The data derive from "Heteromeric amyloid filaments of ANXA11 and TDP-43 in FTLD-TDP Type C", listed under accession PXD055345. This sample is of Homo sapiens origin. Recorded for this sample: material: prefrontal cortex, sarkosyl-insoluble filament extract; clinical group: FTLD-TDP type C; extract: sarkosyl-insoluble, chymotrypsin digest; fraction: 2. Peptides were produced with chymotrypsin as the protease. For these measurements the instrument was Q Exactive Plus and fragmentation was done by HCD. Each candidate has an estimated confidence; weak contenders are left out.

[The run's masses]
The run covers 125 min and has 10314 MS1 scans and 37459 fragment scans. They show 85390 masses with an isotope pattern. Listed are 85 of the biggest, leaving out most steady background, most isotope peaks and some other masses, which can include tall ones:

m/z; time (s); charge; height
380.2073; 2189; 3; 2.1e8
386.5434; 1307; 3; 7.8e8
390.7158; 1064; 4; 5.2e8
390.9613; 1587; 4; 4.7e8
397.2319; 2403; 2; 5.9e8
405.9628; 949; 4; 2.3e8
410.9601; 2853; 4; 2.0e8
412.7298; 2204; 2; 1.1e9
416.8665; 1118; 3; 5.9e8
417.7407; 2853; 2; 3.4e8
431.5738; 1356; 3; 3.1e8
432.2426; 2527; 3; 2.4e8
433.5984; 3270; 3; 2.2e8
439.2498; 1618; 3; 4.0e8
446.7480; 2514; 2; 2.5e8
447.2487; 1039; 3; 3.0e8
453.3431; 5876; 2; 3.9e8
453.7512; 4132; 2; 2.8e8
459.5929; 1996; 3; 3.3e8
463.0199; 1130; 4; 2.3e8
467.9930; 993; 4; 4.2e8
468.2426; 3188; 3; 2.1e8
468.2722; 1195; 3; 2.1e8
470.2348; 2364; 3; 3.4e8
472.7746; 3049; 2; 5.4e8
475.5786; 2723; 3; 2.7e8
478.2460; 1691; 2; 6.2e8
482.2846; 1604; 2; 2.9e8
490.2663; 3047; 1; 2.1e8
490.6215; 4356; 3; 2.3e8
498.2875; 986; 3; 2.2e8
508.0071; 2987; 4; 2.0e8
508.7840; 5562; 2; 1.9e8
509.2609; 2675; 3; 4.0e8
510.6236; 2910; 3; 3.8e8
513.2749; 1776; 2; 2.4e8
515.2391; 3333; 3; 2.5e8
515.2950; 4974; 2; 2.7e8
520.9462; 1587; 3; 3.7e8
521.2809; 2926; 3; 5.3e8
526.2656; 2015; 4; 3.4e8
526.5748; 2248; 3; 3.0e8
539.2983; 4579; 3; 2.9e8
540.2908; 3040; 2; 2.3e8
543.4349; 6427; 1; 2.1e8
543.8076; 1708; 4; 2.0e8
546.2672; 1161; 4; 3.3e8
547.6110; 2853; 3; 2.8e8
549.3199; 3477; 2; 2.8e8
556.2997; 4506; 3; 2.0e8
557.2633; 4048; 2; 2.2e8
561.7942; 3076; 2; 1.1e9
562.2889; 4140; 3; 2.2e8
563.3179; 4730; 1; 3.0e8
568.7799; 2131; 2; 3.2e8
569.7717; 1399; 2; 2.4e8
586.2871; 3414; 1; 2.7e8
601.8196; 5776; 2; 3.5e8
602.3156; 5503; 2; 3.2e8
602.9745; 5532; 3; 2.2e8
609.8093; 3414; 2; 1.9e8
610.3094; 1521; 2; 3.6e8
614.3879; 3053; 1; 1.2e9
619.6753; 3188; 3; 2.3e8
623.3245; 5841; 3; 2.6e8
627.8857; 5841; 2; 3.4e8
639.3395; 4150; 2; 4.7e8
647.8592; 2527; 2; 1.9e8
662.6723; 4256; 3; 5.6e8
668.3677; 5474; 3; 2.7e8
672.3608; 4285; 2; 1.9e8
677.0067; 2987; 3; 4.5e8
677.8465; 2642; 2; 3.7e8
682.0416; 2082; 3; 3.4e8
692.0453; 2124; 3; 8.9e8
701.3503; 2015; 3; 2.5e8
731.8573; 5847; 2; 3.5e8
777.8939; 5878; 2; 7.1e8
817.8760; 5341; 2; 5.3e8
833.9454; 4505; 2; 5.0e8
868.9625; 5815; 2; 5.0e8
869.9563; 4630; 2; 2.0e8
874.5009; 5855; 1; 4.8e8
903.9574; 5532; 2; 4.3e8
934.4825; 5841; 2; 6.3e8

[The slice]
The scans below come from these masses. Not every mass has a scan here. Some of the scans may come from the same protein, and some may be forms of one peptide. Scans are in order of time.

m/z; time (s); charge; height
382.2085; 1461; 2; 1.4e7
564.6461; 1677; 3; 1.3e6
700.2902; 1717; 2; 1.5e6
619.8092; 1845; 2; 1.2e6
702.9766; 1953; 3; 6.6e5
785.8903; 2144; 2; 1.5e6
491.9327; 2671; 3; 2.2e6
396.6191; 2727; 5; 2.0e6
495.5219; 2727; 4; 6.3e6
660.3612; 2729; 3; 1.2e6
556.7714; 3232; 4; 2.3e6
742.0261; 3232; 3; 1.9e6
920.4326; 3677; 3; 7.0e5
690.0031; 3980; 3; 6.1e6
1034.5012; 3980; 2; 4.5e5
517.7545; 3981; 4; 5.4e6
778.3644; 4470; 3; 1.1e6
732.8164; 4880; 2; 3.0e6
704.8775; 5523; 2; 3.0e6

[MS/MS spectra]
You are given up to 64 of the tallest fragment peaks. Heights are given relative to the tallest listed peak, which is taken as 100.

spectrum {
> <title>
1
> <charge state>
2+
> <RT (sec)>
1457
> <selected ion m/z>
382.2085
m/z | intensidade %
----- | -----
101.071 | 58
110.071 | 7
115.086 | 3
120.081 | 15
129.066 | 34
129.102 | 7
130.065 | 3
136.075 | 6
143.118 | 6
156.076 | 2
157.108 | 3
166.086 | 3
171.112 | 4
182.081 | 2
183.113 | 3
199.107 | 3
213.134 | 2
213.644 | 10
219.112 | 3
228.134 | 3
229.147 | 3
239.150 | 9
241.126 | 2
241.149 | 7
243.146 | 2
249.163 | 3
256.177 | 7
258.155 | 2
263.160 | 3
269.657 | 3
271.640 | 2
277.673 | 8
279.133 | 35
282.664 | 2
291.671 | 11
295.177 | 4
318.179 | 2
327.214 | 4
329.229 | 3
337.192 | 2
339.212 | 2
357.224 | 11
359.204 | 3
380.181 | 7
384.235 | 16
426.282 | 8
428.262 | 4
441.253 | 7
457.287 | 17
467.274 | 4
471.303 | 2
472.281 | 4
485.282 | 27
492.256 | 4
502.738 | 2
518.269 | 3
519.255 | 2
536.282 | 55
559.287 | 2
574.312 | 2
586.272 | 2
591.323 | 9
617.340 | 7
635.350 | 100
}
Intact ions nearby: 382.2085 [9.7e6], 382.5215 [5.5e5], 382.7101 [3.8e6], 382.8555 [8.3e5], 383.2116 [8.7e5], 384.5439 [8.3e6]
Putative IDs:
- GAVRTPY	secure
Protein: RNA-binding protein 4 (RBM4, Q9BWF3) (or a close relative)
Marked peaks:
182.081 → y1 +Y
279.133 → y2 +P
380.181 → y3 +T
536.282 → y4 +R
635.350 → y5 +V
318.179 → y5^2
129.066 → b2 +GA
228.134 → b3 +V
384.235 → b4 +R
485.282 → b5 +T
243.146 → b5^2
291.671 → b6^2 +P
518.269 → y4-H2O
519.255 → y4-NH3
617.340 → y5-H2O
467.274 → b5-H2O
282.664 → b6-H2O^2
101.071 → a2
457.287 → a5
143.118 → internal AV-CO
171.112 → internal AV
199.107 → internal TP
256.177 → internal VR
258.155 → internal RT
327.214 → internal AVR
339.212 → internal VRT-H2O
357.224 → internal VRT
428.262 → internal AVRT
136.075 → imm. Y

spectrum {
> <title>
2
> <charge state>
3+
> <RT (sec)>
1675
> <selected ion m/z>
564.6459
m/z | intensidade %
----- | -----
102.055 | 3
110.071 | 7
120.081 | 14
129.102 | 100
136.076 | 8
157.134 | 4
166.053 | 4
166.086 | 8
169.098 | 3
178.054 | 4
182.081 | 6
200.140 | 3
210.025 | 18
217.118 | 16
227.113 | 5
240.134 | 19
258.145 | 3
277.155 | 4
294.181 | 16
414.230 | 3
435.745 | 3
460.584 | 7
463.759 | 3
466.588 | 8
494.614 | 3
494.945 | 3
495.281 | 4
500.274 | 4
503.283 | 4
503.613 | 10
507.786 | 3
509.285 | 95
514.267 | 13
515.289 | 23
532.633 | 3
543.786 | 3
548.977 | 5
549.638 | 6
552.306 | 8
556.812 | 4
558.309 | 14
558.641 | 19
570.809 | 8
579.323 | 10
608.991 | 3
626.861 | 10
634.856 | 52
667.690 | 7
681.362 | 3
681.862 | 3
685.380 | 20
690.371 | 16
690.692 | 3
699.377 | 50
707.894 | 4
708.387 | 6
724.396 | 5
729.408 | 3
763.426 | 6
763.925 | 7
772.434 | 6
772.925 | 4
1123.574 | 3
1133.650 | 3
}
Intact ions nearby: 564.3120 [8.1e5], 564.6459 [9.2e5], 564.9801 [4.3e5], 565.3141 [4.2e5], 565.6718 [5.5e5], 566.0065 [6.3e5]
Putative IDs: unknown

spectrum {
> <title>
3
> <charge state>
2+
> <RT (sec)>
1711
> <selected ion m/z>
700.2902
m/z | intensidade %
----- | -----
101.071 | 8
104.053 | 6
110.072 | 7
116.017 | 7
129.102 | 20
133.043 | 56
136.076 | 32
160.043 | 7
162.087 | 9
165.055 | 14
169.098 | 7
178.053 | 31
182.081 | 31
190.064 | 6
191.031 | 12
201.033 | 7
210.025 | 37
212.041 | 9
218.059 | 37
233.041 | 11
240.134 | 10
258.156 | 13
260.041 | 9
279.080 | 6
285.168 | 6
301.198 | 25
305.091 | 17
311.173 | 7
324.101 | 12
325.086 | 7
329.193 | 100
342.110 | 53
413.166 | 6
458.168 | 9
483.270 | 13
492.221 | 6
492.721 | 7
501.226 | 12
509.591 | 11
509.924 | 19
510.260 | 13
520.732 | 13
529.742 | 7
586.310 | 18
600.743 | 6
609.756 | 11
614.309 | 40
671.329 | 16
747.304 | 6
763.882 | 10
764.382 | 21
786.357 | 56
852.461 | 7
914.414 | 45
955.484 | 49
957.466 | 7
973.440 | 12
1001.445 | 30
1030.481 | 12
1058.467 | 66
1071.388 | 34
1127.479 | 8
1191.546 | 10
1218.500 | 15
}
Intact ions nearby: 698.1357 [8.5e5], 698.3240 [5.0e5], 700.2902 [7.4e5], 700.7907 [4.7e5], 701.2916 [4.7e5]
Putative IDs:
- RTAPGMGDQSGC(+57.02)Y	secure
Protein: RNA-binding protein 4 (RBM4, Q9BWF3) (or a close relative)
Marked peaks:
182.081 → y1 +Y
342.110 → y2 +C(+57.02)
1071.388 → y10
258.156 → b2 +RT
329.193 → b3 +A
483.270 → b5 +PG
614.309 → b6 +M
671.329 → b7 +G
786.357 → b8 +D
914.414 → b9 +Q
1001.445 → b10 +S
501.226 → b10^2
1058.467 → b11 +G
529.742 → b11^2
1218.500 → b12 +C(+57.02)
609.756 → b12^2
324.101 → y2-H2O
492.221 → b10-H2O^2
520.732 → b11-H2O^2
600.743 → b12-H2O^2
301.198 → a3
586.310 → a6
169.098 → internal AP
190.064 → internal GC(+57.02)-CO
218.059 → internal GC(+57.02)
305.091 → internal SGC(+57.02)
458.168 → internal PGMGD
101.071 → imm. Q
104.053 → imm. M
133.043 → imm. C(cam)
136.076 → imm. Y
492.721 → b10-H2O^2 isotope

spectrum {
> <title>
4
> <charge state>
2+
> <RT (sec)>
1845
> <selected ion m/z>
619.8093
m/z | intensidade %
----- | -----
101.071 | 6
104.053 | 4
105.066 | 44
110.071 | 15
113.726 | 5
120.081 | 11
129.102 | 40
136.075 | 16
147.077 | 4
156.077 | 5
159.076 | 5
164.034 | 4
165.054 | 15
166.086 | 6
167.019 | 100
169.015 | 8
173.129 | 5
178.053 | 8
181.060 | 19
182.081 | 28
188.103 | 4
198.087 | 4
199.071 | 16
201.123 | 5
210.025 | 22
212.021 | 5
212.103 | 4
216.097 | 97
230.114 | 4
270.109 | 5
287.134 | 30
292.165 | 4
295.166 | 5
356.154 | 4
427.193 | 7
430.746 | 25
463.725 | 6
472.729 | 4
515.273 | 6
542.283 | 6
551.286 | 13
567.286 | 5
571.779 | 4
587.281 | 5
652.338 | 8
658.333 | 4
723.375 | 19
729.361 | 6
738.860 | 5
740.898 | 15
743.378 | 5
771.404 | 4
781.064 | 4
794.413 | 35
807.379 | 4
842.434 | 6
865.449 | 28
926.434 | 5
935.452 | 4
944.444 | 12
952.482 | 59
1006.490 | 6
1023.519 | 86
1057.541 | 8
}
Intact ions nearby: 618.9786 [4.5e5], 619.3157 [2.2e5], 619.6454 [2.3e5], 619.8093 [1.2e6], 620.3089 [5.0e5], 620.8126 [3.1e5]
Putative IDs:
- SQASAAARNSLY	secure
Protein: RNA-binding protein 4 (RBM4, Q9BWF3)
Marked peaks:
182.081 → y1 +Y
295.166 → y2 +L
652.338 → y5 +RNS
723.375 → y6 +A
794.413 → y7 +A
865.449 → y8 +A
952.482 → y9 +S
1023.519 → y10 +A
216.097 → b2 +SQ
287.134 → b3 +A
587.281 → b7
743.378 → b8 +R
944.444 → b10 +NS
472.729 → b10^2
1057.541 → b11 +L
935.452 → y9-NH3
1006.490 → y10-NH3
567.286 → y11-H2O^2
198.087 → b2-H2O
199.071 → b2-NH3
270.109 → b3-NH3
356.154 → b4-H2O
427.193 → b5-H2O
926.434 → b10-H2O
463.725 → b10-H2O^2
188.103 → a2
159.076 → internal AS
173.129 → internal SL-CO
201.123 → internal SL
212.103 → internal ASA-H2O
230.114 → internal ASA
101.071 → imm. Q
136.075 → imm. Y

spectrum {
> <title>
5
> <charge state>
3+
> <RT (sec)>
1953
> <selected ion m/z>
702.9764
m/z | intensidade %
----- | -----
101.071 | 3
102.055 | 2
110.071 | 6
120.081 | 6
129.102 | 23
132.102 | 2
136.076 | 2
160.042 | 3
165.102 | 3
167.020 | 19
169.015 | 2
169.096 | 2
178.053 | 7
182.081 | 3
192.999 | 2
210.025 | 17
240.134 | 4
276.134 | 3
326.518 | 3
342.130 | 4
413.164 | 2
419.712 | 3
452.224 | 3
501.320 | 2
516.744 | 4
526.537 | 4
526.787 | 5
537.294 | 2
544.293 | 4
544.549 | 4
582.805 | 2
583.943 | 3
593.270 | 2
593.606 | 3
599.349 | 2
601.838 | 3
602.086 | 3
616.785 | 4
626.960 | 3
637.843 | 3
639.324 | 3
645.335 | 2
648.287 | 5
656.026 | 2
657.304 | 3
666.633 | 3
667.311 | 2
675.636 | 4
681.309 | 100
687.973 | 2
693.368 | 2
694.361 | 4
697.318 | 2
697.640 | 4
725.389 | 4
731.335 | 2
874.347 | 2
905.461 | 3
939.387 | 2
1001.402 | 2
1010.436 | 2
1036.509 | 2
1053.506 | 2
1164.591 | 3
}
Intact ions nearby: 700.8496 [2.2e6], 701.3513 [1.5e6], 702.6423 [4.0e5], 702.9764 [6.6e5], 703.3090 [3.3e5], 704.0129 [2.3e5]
Putative IDs:
- STRRSWEEAETQC(+57.02)RM(+15.99)Y picked at isotope +1	probable
Protein: Brevican core protein (BCAN, Q96GW7)
Marked peaks:
182.081 → y1 +Y
874.347 → y6
452.224 → b7^2
516.744 → b8^2 +E
616.785 → b10^2 +AE
667.311 → b11^2 +T
731.335 → b12^2 +Q
1010.436 → y8-CH4SO
681.309 → prec-CH4SO^3
101.071 → imm. Q
102.055 → imm. E
136.076 → imm. Y

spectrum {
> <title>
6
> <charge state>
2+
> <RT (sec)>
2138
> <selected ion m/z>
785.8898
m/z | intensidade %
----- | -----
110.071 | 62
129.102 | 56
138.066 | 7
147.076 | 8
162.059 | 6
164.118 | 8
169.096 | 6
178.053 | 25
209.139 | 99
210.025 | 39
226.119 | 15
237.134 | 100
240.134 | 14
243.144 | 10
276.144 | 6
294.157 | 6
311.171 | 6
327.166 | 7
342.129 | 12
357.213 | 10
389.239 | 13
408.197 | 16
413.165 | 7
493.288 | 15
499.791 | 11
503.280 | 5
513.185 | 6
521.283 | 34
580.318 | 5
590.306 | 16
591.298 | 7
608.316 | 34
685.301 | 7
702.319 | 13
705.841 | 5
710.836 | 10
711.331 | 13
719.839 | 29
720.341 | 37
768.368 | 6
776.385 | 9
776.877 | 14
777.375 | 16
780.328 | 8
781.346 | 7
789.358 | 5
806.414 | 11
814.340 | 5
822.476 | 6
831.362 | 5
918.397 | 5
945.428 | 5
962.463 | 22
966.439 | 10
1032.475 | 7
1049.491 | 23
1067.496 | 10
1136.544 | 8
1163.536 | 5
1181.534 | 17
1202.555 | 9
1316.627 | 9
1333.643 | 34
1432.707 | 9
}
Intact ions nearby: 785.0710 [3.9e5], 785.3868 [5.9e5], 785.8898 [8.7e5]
Putative IDs:
- HVGNISPTC(+57.02)TNKEL picked at isotope +1	secure
Protein: RNA-binding protein 4 (RBM4, Q9BWF3)
Marked peaks:
389.239 → y3 +KEL
503.280 → y4 +N
962.463 → y8
1049.491 → y9 +S
1333.643 → y12 +GNI
1432.707 → y13 +V
237.134 → b2 +HV
294.157 → b3 +G
408.197 → b4 +N
521.283 → b5 +I
608.316 → b6 +S
806.414 → b8 +PT
966.439 → b9 +C(+57.02)
1067.496 → b10 +T
1181.534 → b11 +N
719.839 → b13^2 +KE
945.428 → y8-NH3
1032.475 → y9-NH3
1316.627 → y12-NH3
276.144 → b3-H2O
590.306 → b6-H2O
1163.536 → b11-H2O
710.836 → b13-H2O^2
711.331 → b13-NH3^2
209.139 → a2
493.288 → a5
580.318 → a6
776.385 → prec-H2O^2
776.877 → prec-NH3^2
243.144 → internal NK
702.319 → internal PTC(+57.02)TNK
110.071 → imm. H
720.341 → b13^2 isotope
777.375 → prec-NH3^2 isotope

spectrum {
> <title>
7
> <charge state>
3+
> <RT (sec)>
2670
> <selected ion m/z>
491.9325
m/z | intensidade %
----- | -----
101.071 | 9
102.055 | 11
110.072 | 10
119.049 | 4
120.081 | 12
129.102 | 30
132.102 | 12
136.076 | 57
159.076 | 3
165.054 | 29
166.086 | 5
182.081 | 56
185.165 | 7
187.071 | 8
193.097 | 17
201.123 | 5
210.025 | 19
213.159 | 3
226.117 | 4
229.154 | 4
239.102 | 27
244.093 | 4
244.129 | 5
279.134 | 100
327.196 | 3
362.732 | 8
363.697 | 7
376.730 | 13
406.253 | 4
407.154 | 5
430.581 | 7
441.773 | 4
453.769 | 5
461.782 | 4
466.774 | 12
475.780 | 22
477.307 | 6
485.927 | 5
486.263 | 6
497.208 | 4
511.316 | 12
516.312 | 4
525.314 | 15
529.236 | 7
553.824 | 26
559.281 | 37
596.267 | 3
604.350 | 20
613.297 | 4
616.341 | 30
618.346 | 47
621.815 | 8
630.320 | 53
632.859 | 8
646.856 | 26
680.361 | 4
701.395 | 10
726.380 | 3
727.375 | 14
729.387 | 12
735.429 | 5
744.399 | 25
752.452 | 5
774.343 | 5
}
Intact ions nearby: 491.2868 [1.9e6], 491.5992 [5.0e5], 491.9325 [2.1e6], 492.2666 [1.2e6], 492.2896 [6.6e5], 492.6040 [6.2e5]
Putative IDs:
- RRATAPVPTVGEGY	secure
Protein: RNA-binding protein 4 (RBM4, Q9BWF3)
Marked peaks:
182.081 → y1 +Y
239.102 → y2 +G
327.196 → b6^2
752.452 → b7 +V
376.730 → b7^2
475.780 → b9^2 +PT
525.314 → b10^2 +V
553.824 → b11^2 +G
618.346 → b12^2 +E
646.856 → b13^2 +G
407.154 → y4-H2O
735.429 → b7-NH3
466.774 → b9-H2O^2
516.312 → b10-H2O^2
485.927 → prec-H2O^3
226.117 → internal ATA-H2O
244.093 → internal GEG
244.129 → internal ATA
102.055 → imm. E
136.076 → imm. Y
486.263 → prec-H2O^3 isotope

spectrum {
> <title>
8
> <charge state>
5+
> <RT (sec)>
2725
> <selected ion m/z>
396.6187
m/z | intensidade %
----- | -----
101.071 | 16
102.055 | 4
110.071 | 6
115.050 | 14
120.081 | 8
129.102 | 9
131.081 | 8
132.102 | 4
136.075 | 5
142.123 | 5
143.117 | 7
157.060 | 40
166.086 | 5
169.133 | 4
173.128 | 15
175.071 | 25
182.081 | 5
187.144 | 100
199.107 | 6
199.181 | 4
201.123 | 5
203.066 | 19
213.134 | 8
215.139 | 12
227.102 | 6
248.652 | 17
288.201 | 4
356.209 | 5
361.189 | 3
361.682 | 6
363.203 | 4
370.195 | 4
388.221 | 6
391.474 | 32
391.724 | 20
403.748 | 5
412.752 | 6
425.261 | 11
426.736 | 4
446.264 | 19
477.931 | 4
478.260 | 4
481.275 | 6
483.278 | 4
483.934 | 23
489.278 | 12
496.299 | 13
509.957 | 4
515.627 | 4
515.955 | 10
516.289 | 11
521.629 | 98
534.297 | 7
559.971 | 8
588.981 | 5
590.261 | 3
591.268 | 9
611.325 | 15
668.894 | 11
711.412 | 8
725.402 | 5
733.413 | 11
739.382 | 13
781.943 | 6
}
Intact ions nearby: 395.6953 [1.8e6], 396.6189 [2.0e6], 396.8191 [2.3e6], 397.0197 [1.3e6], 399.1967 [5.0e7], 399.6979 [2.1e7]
Putative IDs:
- TLSDPETRVKIQDAHRL	secure
Protein: WD repeat-containing protein 1 (WDR1, O75083)
Marked peaks:
132.102 → y1 +L
288.201 → y2 +R
425.261 → y3 +H
213.134 → y3^2
496.299 → y4 +A
248.652 → y4^2
611.325 → y5 +D
739.382 → y6 +Q
370.195 → y6^2
426.736 → y7^2 +I
668.894 → y11^2
446.264 → y11^3
733.413 → y12^2 +E
489.278 → y12^3
781.943 → y13^2 +P
521.629 → y13^3
559.971 → y14^3 +D
588.981 → y15^3 +S
215.139 → b2 +TL
361.189 → y6-H2O^2
361.682 → y6-NH3^2
187.144 → a2
173.128 → internal LS-CO
175.071 → internal SD-CO
199.107 → internal PE-CO
201.123 → internal LS
203.066 → internal SD
227.102 → internal PE
711.412 → internal PETRVK
101.071 → imm. Q
102.055 → imm. E
110.071 → imm. H

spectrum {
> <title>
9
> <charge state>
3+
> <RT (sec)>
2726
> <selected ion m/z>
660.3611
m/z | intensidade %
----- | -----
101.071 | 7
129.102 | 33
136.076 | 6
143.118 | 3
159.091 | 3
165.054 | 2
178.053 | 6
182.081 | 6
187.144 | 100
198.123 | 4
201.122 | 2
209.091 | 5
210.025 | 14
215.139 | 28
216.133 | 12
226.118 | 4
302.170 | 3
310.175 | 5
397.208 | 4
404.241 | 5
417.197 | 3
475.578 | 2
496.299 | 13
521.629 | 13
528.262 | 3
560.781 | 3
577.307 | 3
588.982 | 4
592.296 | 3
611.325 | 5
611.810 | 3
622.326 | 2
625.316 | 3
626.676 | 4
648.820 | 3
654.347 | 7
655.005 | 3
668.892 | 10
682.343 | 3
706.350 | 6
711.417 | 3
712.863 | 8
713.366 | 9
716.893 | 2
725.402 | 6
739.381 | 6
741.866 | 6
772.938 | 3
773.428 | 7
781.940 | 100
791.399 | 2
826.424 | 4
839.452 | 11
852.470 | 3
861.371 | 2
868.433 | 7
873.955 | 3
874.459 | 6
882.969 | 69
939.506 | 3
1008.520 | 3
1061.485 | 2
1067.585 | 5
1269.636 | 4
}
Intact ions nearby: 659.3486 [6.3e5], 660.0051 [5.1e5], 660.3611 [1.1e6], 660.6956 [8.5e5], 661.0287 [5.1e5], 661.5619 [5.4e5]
The same neutral mass as scan 8, at another charge and at about the same time. Shared peaks include that scan's b2, y4, y5, y6, y11^2, y13^2 and y15^3.
Putative IDs:
- TLSDPETRVKIQDAHRL	secure
Protein: WD repeat-containing protein 1 (WDR1, O75083)
Marked peaks:
496.299 → y4
611.325 → y5 +D
739.381 → y6 +Q
852.470 → y7 +I
668.892 → y11^2
781.940 → y13^2 +PE
839.452 → y14^2 +D
882.969 → y15^2 +S
588.982 → y15^3
939.506 → y16^2 +L
626.676 → y16^3
215.139 → b2 +TL
302.170 → b3 +S
417.197 → b4 +D
772.938 → y13-H2O^2
773.428 → y13-NH3^2
873.955 → y15-H2O^2
874.459 → y15-NH3^2
187.144 → a2
201.122 → internal LS
711.417 → internal PETRVK
101.071 → imm. Q

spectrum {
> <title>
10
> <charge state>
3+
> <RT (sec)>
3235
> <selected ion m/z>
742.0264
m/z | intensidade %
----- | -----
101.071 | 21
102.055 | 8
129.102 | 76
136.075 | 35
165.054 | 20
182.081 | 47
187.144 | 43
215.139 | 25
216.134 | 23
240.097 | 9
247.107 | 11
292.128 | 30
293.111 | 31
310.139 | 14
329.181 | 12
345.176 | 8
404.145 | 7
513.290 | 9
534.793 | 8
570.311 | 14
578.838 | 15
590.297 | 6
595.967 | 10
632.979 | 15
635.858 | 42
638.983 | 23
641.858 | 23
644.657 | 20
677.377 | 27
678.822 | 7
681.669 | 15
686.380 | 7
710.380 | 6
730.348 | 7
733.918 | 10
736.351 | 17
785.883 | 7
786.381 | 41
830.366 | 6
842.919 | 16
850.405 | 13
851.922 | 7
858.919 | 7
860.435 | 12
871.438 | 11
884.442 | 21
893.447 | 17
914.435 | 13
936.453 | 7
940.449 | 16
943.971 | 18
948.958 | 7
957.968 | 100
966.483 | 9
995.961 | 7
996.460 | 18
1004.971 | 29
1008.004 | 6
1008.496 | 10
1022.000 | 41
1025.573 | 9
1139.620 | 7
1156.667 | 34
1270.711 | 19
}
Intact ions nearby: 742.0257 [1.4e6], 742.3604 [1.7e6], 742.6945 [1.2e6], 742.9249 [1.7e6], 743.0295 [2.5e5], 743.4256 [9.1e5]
Putative IDs:
- SKEC(+57.02)PIDRSGRVADLTEQY	secure
Protein: RNA-binding protein 4 (RBM4, Q9BWF3)
Marked peaks:
182.081 → y1 +Y
310.139 → y2 +Q
860.435 → y15^2
940.449 → y16^2 +C(+57.02)
1004.971 → y17^2 +E
216.134 → b2 +SK
345.176 → b3 +E
830.366 → b7
786.381 → b14^2
842.919 → b15^2 +L
893.447 → b16^2 +T
957.968 → b17^2 +E
1022.000 → b18^2 +Q
292.128 → y2-H2O
293.111 → y2-NH3
851.922 → y15-NH3^2
995.961 → y17-H2O^2
996.460 → y17-NH3^2
884.442 → b16-H2O^2
948.958 → b17-H2O^2
736.351 → prec-NH3^3
187.144 → internal LT-CO
215.139 → internal LT
101.071 → imm. Q
102.055 → imm. E
136.075 → imm. Y

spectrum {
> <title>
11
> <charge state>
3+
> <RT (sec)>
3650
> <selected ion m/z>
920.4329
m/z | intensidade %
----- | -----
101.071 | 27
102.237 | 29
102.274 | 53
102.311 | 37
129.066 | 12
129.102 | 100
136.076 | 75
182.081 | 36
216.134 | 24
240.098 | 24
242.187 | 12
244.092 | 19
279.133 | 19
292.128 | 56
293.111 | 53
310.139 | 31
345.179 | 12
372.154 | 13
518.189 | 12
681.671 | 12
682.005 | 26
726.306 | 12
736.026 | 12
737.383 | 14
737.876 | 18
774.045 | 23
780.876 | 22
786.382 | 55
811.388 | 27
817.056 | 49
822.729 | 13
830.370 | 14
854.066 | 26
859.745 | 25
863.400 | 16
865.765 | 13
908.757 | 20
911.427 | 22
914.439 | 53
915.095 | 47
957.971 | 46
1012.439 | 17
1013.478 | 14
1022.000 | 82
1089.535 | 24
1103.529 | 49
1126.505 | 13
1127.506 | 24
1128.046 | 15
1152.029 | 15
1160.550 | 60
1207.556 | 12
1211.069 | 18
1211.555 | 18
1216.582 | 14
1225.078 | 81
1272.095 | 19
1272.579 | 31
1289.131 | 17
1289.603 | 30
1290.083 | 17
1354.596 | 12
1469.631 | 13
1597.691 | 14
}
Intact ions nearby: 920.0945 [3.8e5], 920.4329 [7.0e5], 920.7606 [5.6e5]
Putative IDs:
- SKEC(+57.02)PIDRSGRVADLTEQYNEQY picked at isotope +1	probable
Protein: RNA-binding protein 4 (RBM4, Q9BWF3)
Marked peaks:
182.081 → y1 +Y
310.139 → y2 +Q
1207.556 → y20^2
216.134 → b2 +SK
345.179 → b3 +E
830.370 → b7
786.382 → b14^2
957.971 → b17^2 +LTE
1022.000 → b18^2 +Q
1103.529 → b19^2 +Y
1160.550 → b20^2 +N
1225.078 → b21^2 +E
292.128 → y2-H2O
293.111 → y2-NH3
1013.478 → b18-NH3^2
1152.029 → b20-NH3^2
372.154 → internal NEQ
101.071 → imm. Q
136.076 → imm. Y

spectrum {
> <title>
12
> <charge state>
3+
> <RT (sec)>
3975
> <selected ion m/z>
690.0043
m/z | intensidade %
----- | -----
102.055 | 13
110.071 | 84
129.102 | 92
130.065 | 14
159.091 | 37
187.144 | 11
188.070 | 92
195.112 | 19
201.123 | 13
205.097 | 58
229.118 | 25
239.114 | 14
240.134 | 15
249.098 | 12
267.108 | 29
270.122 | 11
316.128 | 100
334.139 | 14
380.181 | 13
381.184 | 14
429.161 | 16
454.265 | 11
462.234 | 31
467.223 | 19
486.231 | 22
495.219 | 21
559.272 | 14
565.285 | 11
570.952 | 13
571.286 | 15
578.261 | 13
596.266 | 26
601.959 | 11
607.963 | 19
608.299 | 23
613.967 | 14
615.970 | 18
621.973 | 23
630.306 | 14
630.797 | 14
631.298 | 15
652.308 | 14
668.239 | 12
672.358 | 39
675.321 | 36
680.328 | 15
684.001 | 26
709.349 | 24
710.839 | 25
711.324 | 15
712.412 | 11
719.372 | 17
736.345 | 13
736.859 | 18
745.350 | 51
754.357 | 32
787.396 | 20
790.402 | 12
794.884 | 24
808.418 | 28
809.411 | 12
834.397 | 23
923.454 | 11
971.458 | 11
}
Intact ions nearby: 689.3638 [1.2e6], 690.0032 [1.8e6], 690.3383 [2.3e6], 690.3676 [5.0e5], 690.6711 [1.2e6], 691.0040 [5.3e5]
Putative IDs:
- LDEHTLVTTSHDASVKEW	secure
Protein: WD repeat-containing protein 1 (WDR1, O75083)
Marked peaks:
205.097 → y1 +W
334.139 → y2 +E
462.234 → y3 +K
719.372 → y6 +ASV
834.397 → y7 +D
971.458 → y8 +H
486.231 → y8^2
630.797 → y11^2 +TTS
680.328 → y12^2 +V
787.396 → y14^2 +TL
570.952 → y15^3 +H
613.967 → y16^3 +E
652.308 → y17^3 +D
229.118 → b2 +LD
495.219 → b4 +EH
596.266 → b5 +T
709.349 → b6 +L
808.418 → b7 +V
675.321 → b12^2
710.839 → b13^2 +A
754.357 → b14^2 +S
316.128 → y2-H2O
578.261 → b5-H2O
790.402 → b7-H2O
745.350 → b14-H2O^2
794.884 → b15-H2O^2
923.454 → b17-H2O^2
201.123 → a2
467.223 → a4
684.001 → prec-H2O^3
239.114 → internal HT
249.098 → internal EH-H2O
267.108 → internal EH
102.055 → imm. E
110.071 → imm. H
159.091 → imm. W
571.286 → y15^3 isotope
631.298 → y11^2 isotope

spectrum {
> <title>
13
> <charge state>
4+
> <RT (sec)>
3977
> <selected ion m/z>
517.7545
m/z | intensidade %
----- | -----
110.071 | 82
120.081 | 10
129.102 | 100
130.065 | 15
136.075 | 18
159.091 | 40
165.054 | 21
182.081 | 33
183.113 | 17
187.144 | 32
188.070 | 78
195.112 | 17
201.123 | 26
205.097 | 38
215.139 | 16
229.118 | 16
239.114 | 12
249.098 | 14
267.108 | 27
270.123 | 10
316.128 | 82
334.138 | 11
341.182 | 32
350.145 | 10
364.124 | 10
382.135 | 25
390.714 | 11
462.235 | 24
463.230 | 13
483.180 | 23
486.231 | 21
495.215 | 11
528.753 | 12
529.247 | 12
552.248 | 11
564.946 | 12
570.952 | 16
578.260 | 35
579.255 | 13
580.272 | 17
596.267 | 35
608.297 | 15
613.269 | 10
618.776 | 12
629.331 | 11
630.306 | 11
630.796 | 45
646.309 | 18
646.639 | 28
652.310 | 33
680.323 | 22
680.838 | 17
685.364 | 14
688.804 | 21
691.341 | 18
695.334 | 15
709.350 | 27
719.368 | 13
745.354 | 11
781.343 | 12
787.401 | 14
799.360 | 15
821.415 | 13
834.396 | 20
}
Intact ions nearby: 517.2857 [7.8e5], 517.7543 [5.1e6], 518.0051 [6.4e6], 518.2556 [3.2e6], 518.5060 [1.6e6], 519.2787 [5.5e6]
The same neutral mass as scan 12, at another charge and at about the same time. Shared peaks include scan 12's y6, y7, y8^2, y11^2, y12^2, y14^2, y15^3 and y17^3.
Putative IDs:
- LDEHTLVTTSHDASVKEW	secure
Protein: WD repeat-containing protein 1 (WDR1, O75083)
Marked peaks:
205.097 → y1 +W
334.138 → y2 +E
462.235 → y3 +K
719.368 → y6 +ASV
834.396 → y7 +D
486.231 → y8^2 +H
580.272 → y10^2 +TS
630.796 → y11^2 +T
680.323 → y12^2 +V
787.401 → y14^2 +TL
570.952 → y15^3 +H
652.310 → y17^3 +DE
229.118 → b2 +LD
495.215 → b4 +EH
596.267 → b5 +T
709.350 → b6 +L
316.128 → y2-H2O
578.260 → b5-H2O
691.341 → b6-H2O
745.354 → b14-H2O^2
201.123 → a2
187.144 → internal TL-CO
215.139 → internal TL
239.114 → internal HT
249.098 → internal EH-H2O
267.108 → internal EH
364.124 → internal DEH-H2O
382.135 → internal DEH
483.180 → internal DEHT
110.071 → imm. H
159.091 → imm. W

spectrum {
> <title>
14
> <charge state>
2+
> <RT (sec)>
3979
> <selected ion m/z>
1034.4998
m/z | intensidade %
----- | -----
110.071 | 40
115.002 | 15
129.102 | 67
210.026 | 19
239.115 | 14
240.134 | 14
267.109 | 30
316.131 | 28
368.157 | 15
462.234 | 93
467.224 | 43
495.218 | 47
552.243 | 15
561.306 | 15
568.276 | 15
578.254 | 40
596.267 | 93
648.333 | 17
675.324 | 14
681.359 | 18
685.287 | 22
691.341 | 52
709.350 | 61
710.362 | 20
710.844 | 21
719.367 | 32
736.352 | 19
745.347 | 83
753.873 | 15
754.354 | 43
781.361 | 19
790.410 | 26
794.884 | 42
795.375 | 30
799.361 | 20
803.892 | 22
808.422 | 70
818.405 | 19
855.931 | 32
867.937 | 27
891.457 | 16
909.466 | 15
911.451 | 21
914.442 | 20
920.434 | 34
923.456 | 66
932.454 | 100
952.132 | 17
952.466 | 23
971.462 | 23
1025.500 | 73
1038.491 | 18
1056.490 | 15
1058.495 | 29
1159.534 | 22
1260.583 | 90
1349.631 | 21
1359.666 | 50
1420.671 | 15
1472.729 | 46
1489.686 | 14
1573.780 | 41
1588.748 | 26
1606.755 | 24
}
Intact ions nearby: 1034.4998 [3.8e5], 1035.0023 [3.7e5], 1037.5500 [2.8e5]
The same neutral mass as scan 13, at another charge and at about the same time. Recurring here: scan 13's b4, b5, b6, y3 and y6.
Putative IDs:
- LDEHTLVTTSHDASVKEW	secure
Protein: WD repeat-containing protein 1 (WDR1, O75083)
Marked peaks:
462.234 → y3 +KEW
561.306 → y4 +V
648.333 → y5 +S
719.367 → y6 +A
971.462 → y8 +HD
1058.495 → y9 +S
1159.534 → y10 +T
1260.583 → y11 +T
1359.666 → y12 +V
1472.729 → y13 +L
1573.780 → y14 +T
855.931 → y15^2 +H
920.434 → y16^2 +E
495.218 → b4
596.267 → b5 +T
709.350 → b6 +L
808.422 → b7 +V
909.466 → b8 +T
1349.631 → b12
675.324 → b12^2
1420.671 → b13 +A
710.844 → b13^2
754.354 → b14^2 +S
1606.755 → b15 +V
803.892 → b15^2
867.937 → b16^2 +K
932.454 → b17^2 +E
316.131 → y2-H2O
911.451 → y16-H2O^2
578.254 → b5-H2O
691.341 → b6-H2O
790.410 → b7-H2O
891.457 → b8-H2O
1489.686 → b14-H2O
745.347 → b14-H2O^2
1588.748 → b15-H2O
794.884 → b15-H2O^2
923.456 → b17-H2O^2
467.224 → a4
568.276 → a5
681.359 → a6
1025.500 → prec-H2O^2
239.115 → internal HT
267.109 → internal EH
368.157 → internal EHT
110.071 → imm. H

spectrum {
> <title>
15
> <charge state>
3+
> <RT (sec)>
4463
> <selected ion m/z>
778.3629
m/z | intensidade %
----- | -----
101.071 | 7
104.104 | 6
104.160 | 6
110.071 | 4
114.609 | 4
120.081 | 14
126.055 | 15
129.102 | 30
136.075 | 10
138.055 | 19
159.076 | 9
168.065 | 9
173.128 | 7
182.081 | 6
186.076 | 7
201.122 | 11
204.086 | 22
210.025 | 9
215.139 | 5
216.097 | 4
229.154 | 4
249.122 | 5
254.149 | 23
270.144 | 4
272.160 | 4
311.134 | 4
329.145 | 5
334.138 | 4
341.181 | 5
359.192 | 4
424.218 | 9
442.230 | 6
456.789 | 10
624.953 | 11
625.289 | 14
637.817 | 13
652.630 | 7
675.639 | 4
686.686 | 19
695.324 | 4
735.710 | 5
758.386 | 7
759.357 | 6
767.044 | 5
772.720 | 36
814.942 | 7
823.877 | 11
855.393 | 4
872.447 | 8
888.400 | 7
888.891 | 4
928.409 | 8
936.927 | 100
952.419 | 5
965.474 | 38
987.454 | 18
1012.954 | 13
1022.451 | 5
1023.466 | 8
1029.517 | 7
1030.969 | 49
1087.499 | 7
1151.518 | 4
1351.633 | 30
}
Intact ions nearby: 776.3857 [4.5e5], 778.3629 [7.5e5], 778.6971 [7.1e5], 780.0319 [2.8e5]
Putative IDs:
- ASISTPEEQDFINNRYREY picked at isotope +1	secure
Protein: Brevican core protein (BCAN, Q96GW7)
Marked peaks:
182.081 → y1 +Y
637.817 → y9^2
695.324 → y10^2 +D
759.357 → y11^2 +Q
823.877 → y12^2 +E
888.400 → y13^2 +E
936.927 → y14^2 +P
987.454 → y15^2 +T
1030.969 → y16^2 +S
1087.499 → y17^2 +I
159.076 → b2 +AS
272.160 → b3 +I
359.192 → b4 +S
928.409 → y14-NH3^2
1022.451 → y16-NH3^2
254.149 → b3-H2O
341.181 → b4-H2O
442.230 → b5-H2O
173.128 → internal SI-CO
201.122 → internal SI
101.071 → imm. Q
120.081 → imm. F
136.075 → imm. Y

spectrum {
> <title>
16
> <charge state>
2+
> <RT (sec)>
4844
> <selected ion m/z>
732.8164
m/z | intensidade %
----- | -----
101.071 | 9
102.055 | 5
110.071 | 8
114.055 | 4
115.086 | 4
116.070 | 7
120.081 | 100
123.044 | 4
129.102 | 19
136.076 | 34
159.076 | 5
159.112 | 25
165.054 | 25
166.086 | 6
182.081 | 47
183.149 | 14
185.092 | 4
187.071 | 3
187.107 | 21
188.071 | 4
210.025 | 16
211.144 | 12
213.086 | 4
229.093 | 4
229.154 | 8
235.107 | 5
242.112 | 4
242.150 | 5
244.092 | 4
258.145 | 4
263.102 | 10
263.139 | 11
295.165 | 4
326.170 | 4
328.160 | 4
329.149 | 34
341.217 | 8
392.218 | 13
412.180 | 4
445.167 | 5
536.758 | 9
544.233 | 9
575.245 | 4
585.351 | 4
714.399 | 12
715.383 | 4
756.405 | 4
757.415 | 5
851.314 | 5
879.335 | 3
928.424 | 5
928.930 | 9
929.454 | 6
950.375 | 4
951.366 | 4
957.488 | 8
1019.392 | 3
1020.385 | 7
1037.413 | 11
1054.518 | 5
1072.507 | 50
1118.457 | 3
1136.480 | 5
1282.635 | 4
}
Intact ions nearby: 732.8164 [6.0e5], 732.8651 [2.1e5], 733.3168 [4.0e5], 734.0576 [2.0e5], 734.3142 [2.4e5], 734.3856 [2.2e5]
Putative IDs:
- SVADGYSENNVFY	probable
Protein: WD repeat-containing protein 1 (WDR1, O75083)
Marked peaks:
182.081 → y1 +Y
329.149 → y2 +F
187.107 → b2 +SV
258.145 → b3 +A
1037.413 → b10
1136.480 → b11 +V
412.180 → b5-H2O
575.245 → b6-H2O
1020.385 → b10-NH3
159.112 → a2
159.076 → internal AD-CO
187.071 → internal AD
229.093 → internal NN
244.092 → internal EN
328.160 → internal NNV
445.167 → internal SENN
102.055 → imm. E
120.081 → imm. F
136.076 → imm. Y

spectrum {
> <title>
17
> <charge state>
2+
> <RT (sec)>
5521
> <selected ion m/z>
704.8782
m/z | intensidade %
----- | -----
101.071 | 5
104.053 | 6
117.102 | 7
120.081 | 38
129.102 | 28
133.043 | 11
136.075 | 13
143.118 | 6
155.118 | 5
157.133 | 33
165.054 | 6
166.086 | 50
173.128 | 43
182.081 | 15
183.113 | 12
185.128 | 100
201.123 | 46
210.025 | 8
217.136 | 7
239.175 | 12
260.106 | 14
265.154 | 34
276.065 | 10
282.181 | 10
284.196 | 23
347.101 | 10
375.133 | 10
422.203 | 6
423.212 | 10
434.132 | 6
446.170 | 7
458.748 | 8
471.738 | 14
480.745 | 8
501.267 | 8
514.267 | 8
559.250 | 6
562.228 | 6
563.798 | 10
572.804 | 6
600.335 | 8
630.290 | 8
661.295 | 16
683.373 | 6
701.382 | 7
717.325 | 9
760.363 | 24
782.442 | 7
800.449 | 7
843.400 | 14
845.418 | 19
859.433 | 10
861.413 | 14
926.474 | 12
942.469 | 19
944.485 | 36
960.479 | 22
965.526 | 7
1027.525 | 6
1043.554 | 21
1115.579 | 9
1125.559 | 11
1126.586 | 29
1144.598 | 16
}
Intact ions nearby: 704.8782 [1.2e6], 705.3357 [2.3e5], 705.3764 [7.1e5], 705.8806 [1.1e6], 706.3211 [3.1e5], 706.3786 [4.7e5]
Putative IDs:
- LAVC(+57.02)DASKVVTVF	secure
Protein: WD repeat-containing protein 1 (WDR1, O75083)
Marked peaks:
166.086 → y1 +F
265.154 → y2 +V
965.526 → y9
1125.559 → y10 +C(+57.02)
185.128 → b2 +LA
284.196 → b3 +V
559.250 → b5 +C(+57.02)D
630.290 → b6 +A
717.325 → b7 +S
845.418 → b8 +K
423.212 → b8^2
944.485 → b9 +V
1043.554 → b10 +V
1144.598 → b11 +T
572.804 → b11^2
926.474 → b9-H2O
1126.586 → b11-H2O
563.798 → b11-H2O^2
157.133 → a2
173.128 → internal VT-CO
183.113 → internal VT-H2O
201.123 → internal VT
260.106 → internal VC(+57.02)
276.065 → internal C(+57.02)D
347.101 → internal C(+57.02)DA
375.133 → internal VC(+57.02)D
434.132 → internal C(+57.02)DAS
446.170 → internal AVC(+57.02)D
120.081 → imm. F
133.043 → imm. C(cam)

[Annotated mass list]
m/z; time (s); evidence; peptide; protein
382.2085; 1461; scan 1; GAVRTPY; RBM4 (or a close relative)
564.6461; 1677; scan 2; unlabelled; -
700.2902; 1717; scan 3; RTAPGMGDQSGC(+57.02)Y; RBM4 (or a close relative)
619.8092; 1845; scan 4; SQASAAARNSLY; RBM4
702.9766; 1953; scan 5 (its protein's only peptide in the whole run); STRRSWEEAETQC(+57.02)RM(+15.99)Y picked at isotope +1; BCAN (rests on one peptide)
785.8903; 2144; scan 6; HVGNISPTC(+57.02)TNKEL picked at isotope +1; RBM4
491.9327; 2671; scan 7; RRATAPVPTVGEGY; RBM4
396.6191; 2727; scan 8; TLSDPETRVKIQDAHRL; WDR1
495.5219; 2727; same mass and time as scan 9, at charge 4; TLSDPETRVKIQDAHRL; WDR1
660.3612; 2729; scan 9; TLSDPETRVKIQDAHRL; WDR1
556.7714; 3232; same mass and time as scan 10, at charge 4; SKEC(+57.02)PIDRSGRVADLTEQY; RBM4
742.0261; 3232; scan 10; SKEC(+57.02)PIDRSGRVADLTEQY; RBM4
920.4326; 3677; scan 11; SKEC(+57.02)PIDRSGRVADLTEQYNEQY picked at isotope +1; RBM4
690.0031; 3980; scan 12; LDEHTLVTTSHDASVKEW; WDR1
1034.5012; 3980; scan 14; LDEHTLVTTSHDASVKEW; WDR1
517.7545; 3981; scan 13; LDEHTLVTTSHDASVKEW; WDR1
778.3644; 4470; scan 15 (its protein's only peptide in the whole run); ASISTPEEQDFINNRYREY picked at isotope +1; BCAN (rests on one peptide)
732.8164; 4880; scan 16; SVADGYSENNVFY; WDR1
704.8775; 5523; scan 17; LAVC(+57.02)DASKVVTVF; WDR1

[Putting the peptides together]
- Scans 1, 3, 4, 6, 7, 10 and 11: 7 peptides of RNA-binding protein 4 (RBM4, Q9BWF3). These scans cover residues 81-94, 151-163, 172-201, 312-325 and 334-345 of its 364 residues. 2 of the peptides could also come from a close relative.
- Scans 5 and 15: 2 peptides of Brevican core protein (BCAN, Q96GW7). These scans cover residues 704-719 and 724-742 of its 911 residues.
- Scans 8, 9, 12, 13, 14, 16 and 17: 4 peptides of WD repeat-containing protein 1 (WDR1, O75083). These scans cover residues 504-529, 560-576 and 585-602 of its 606 residues.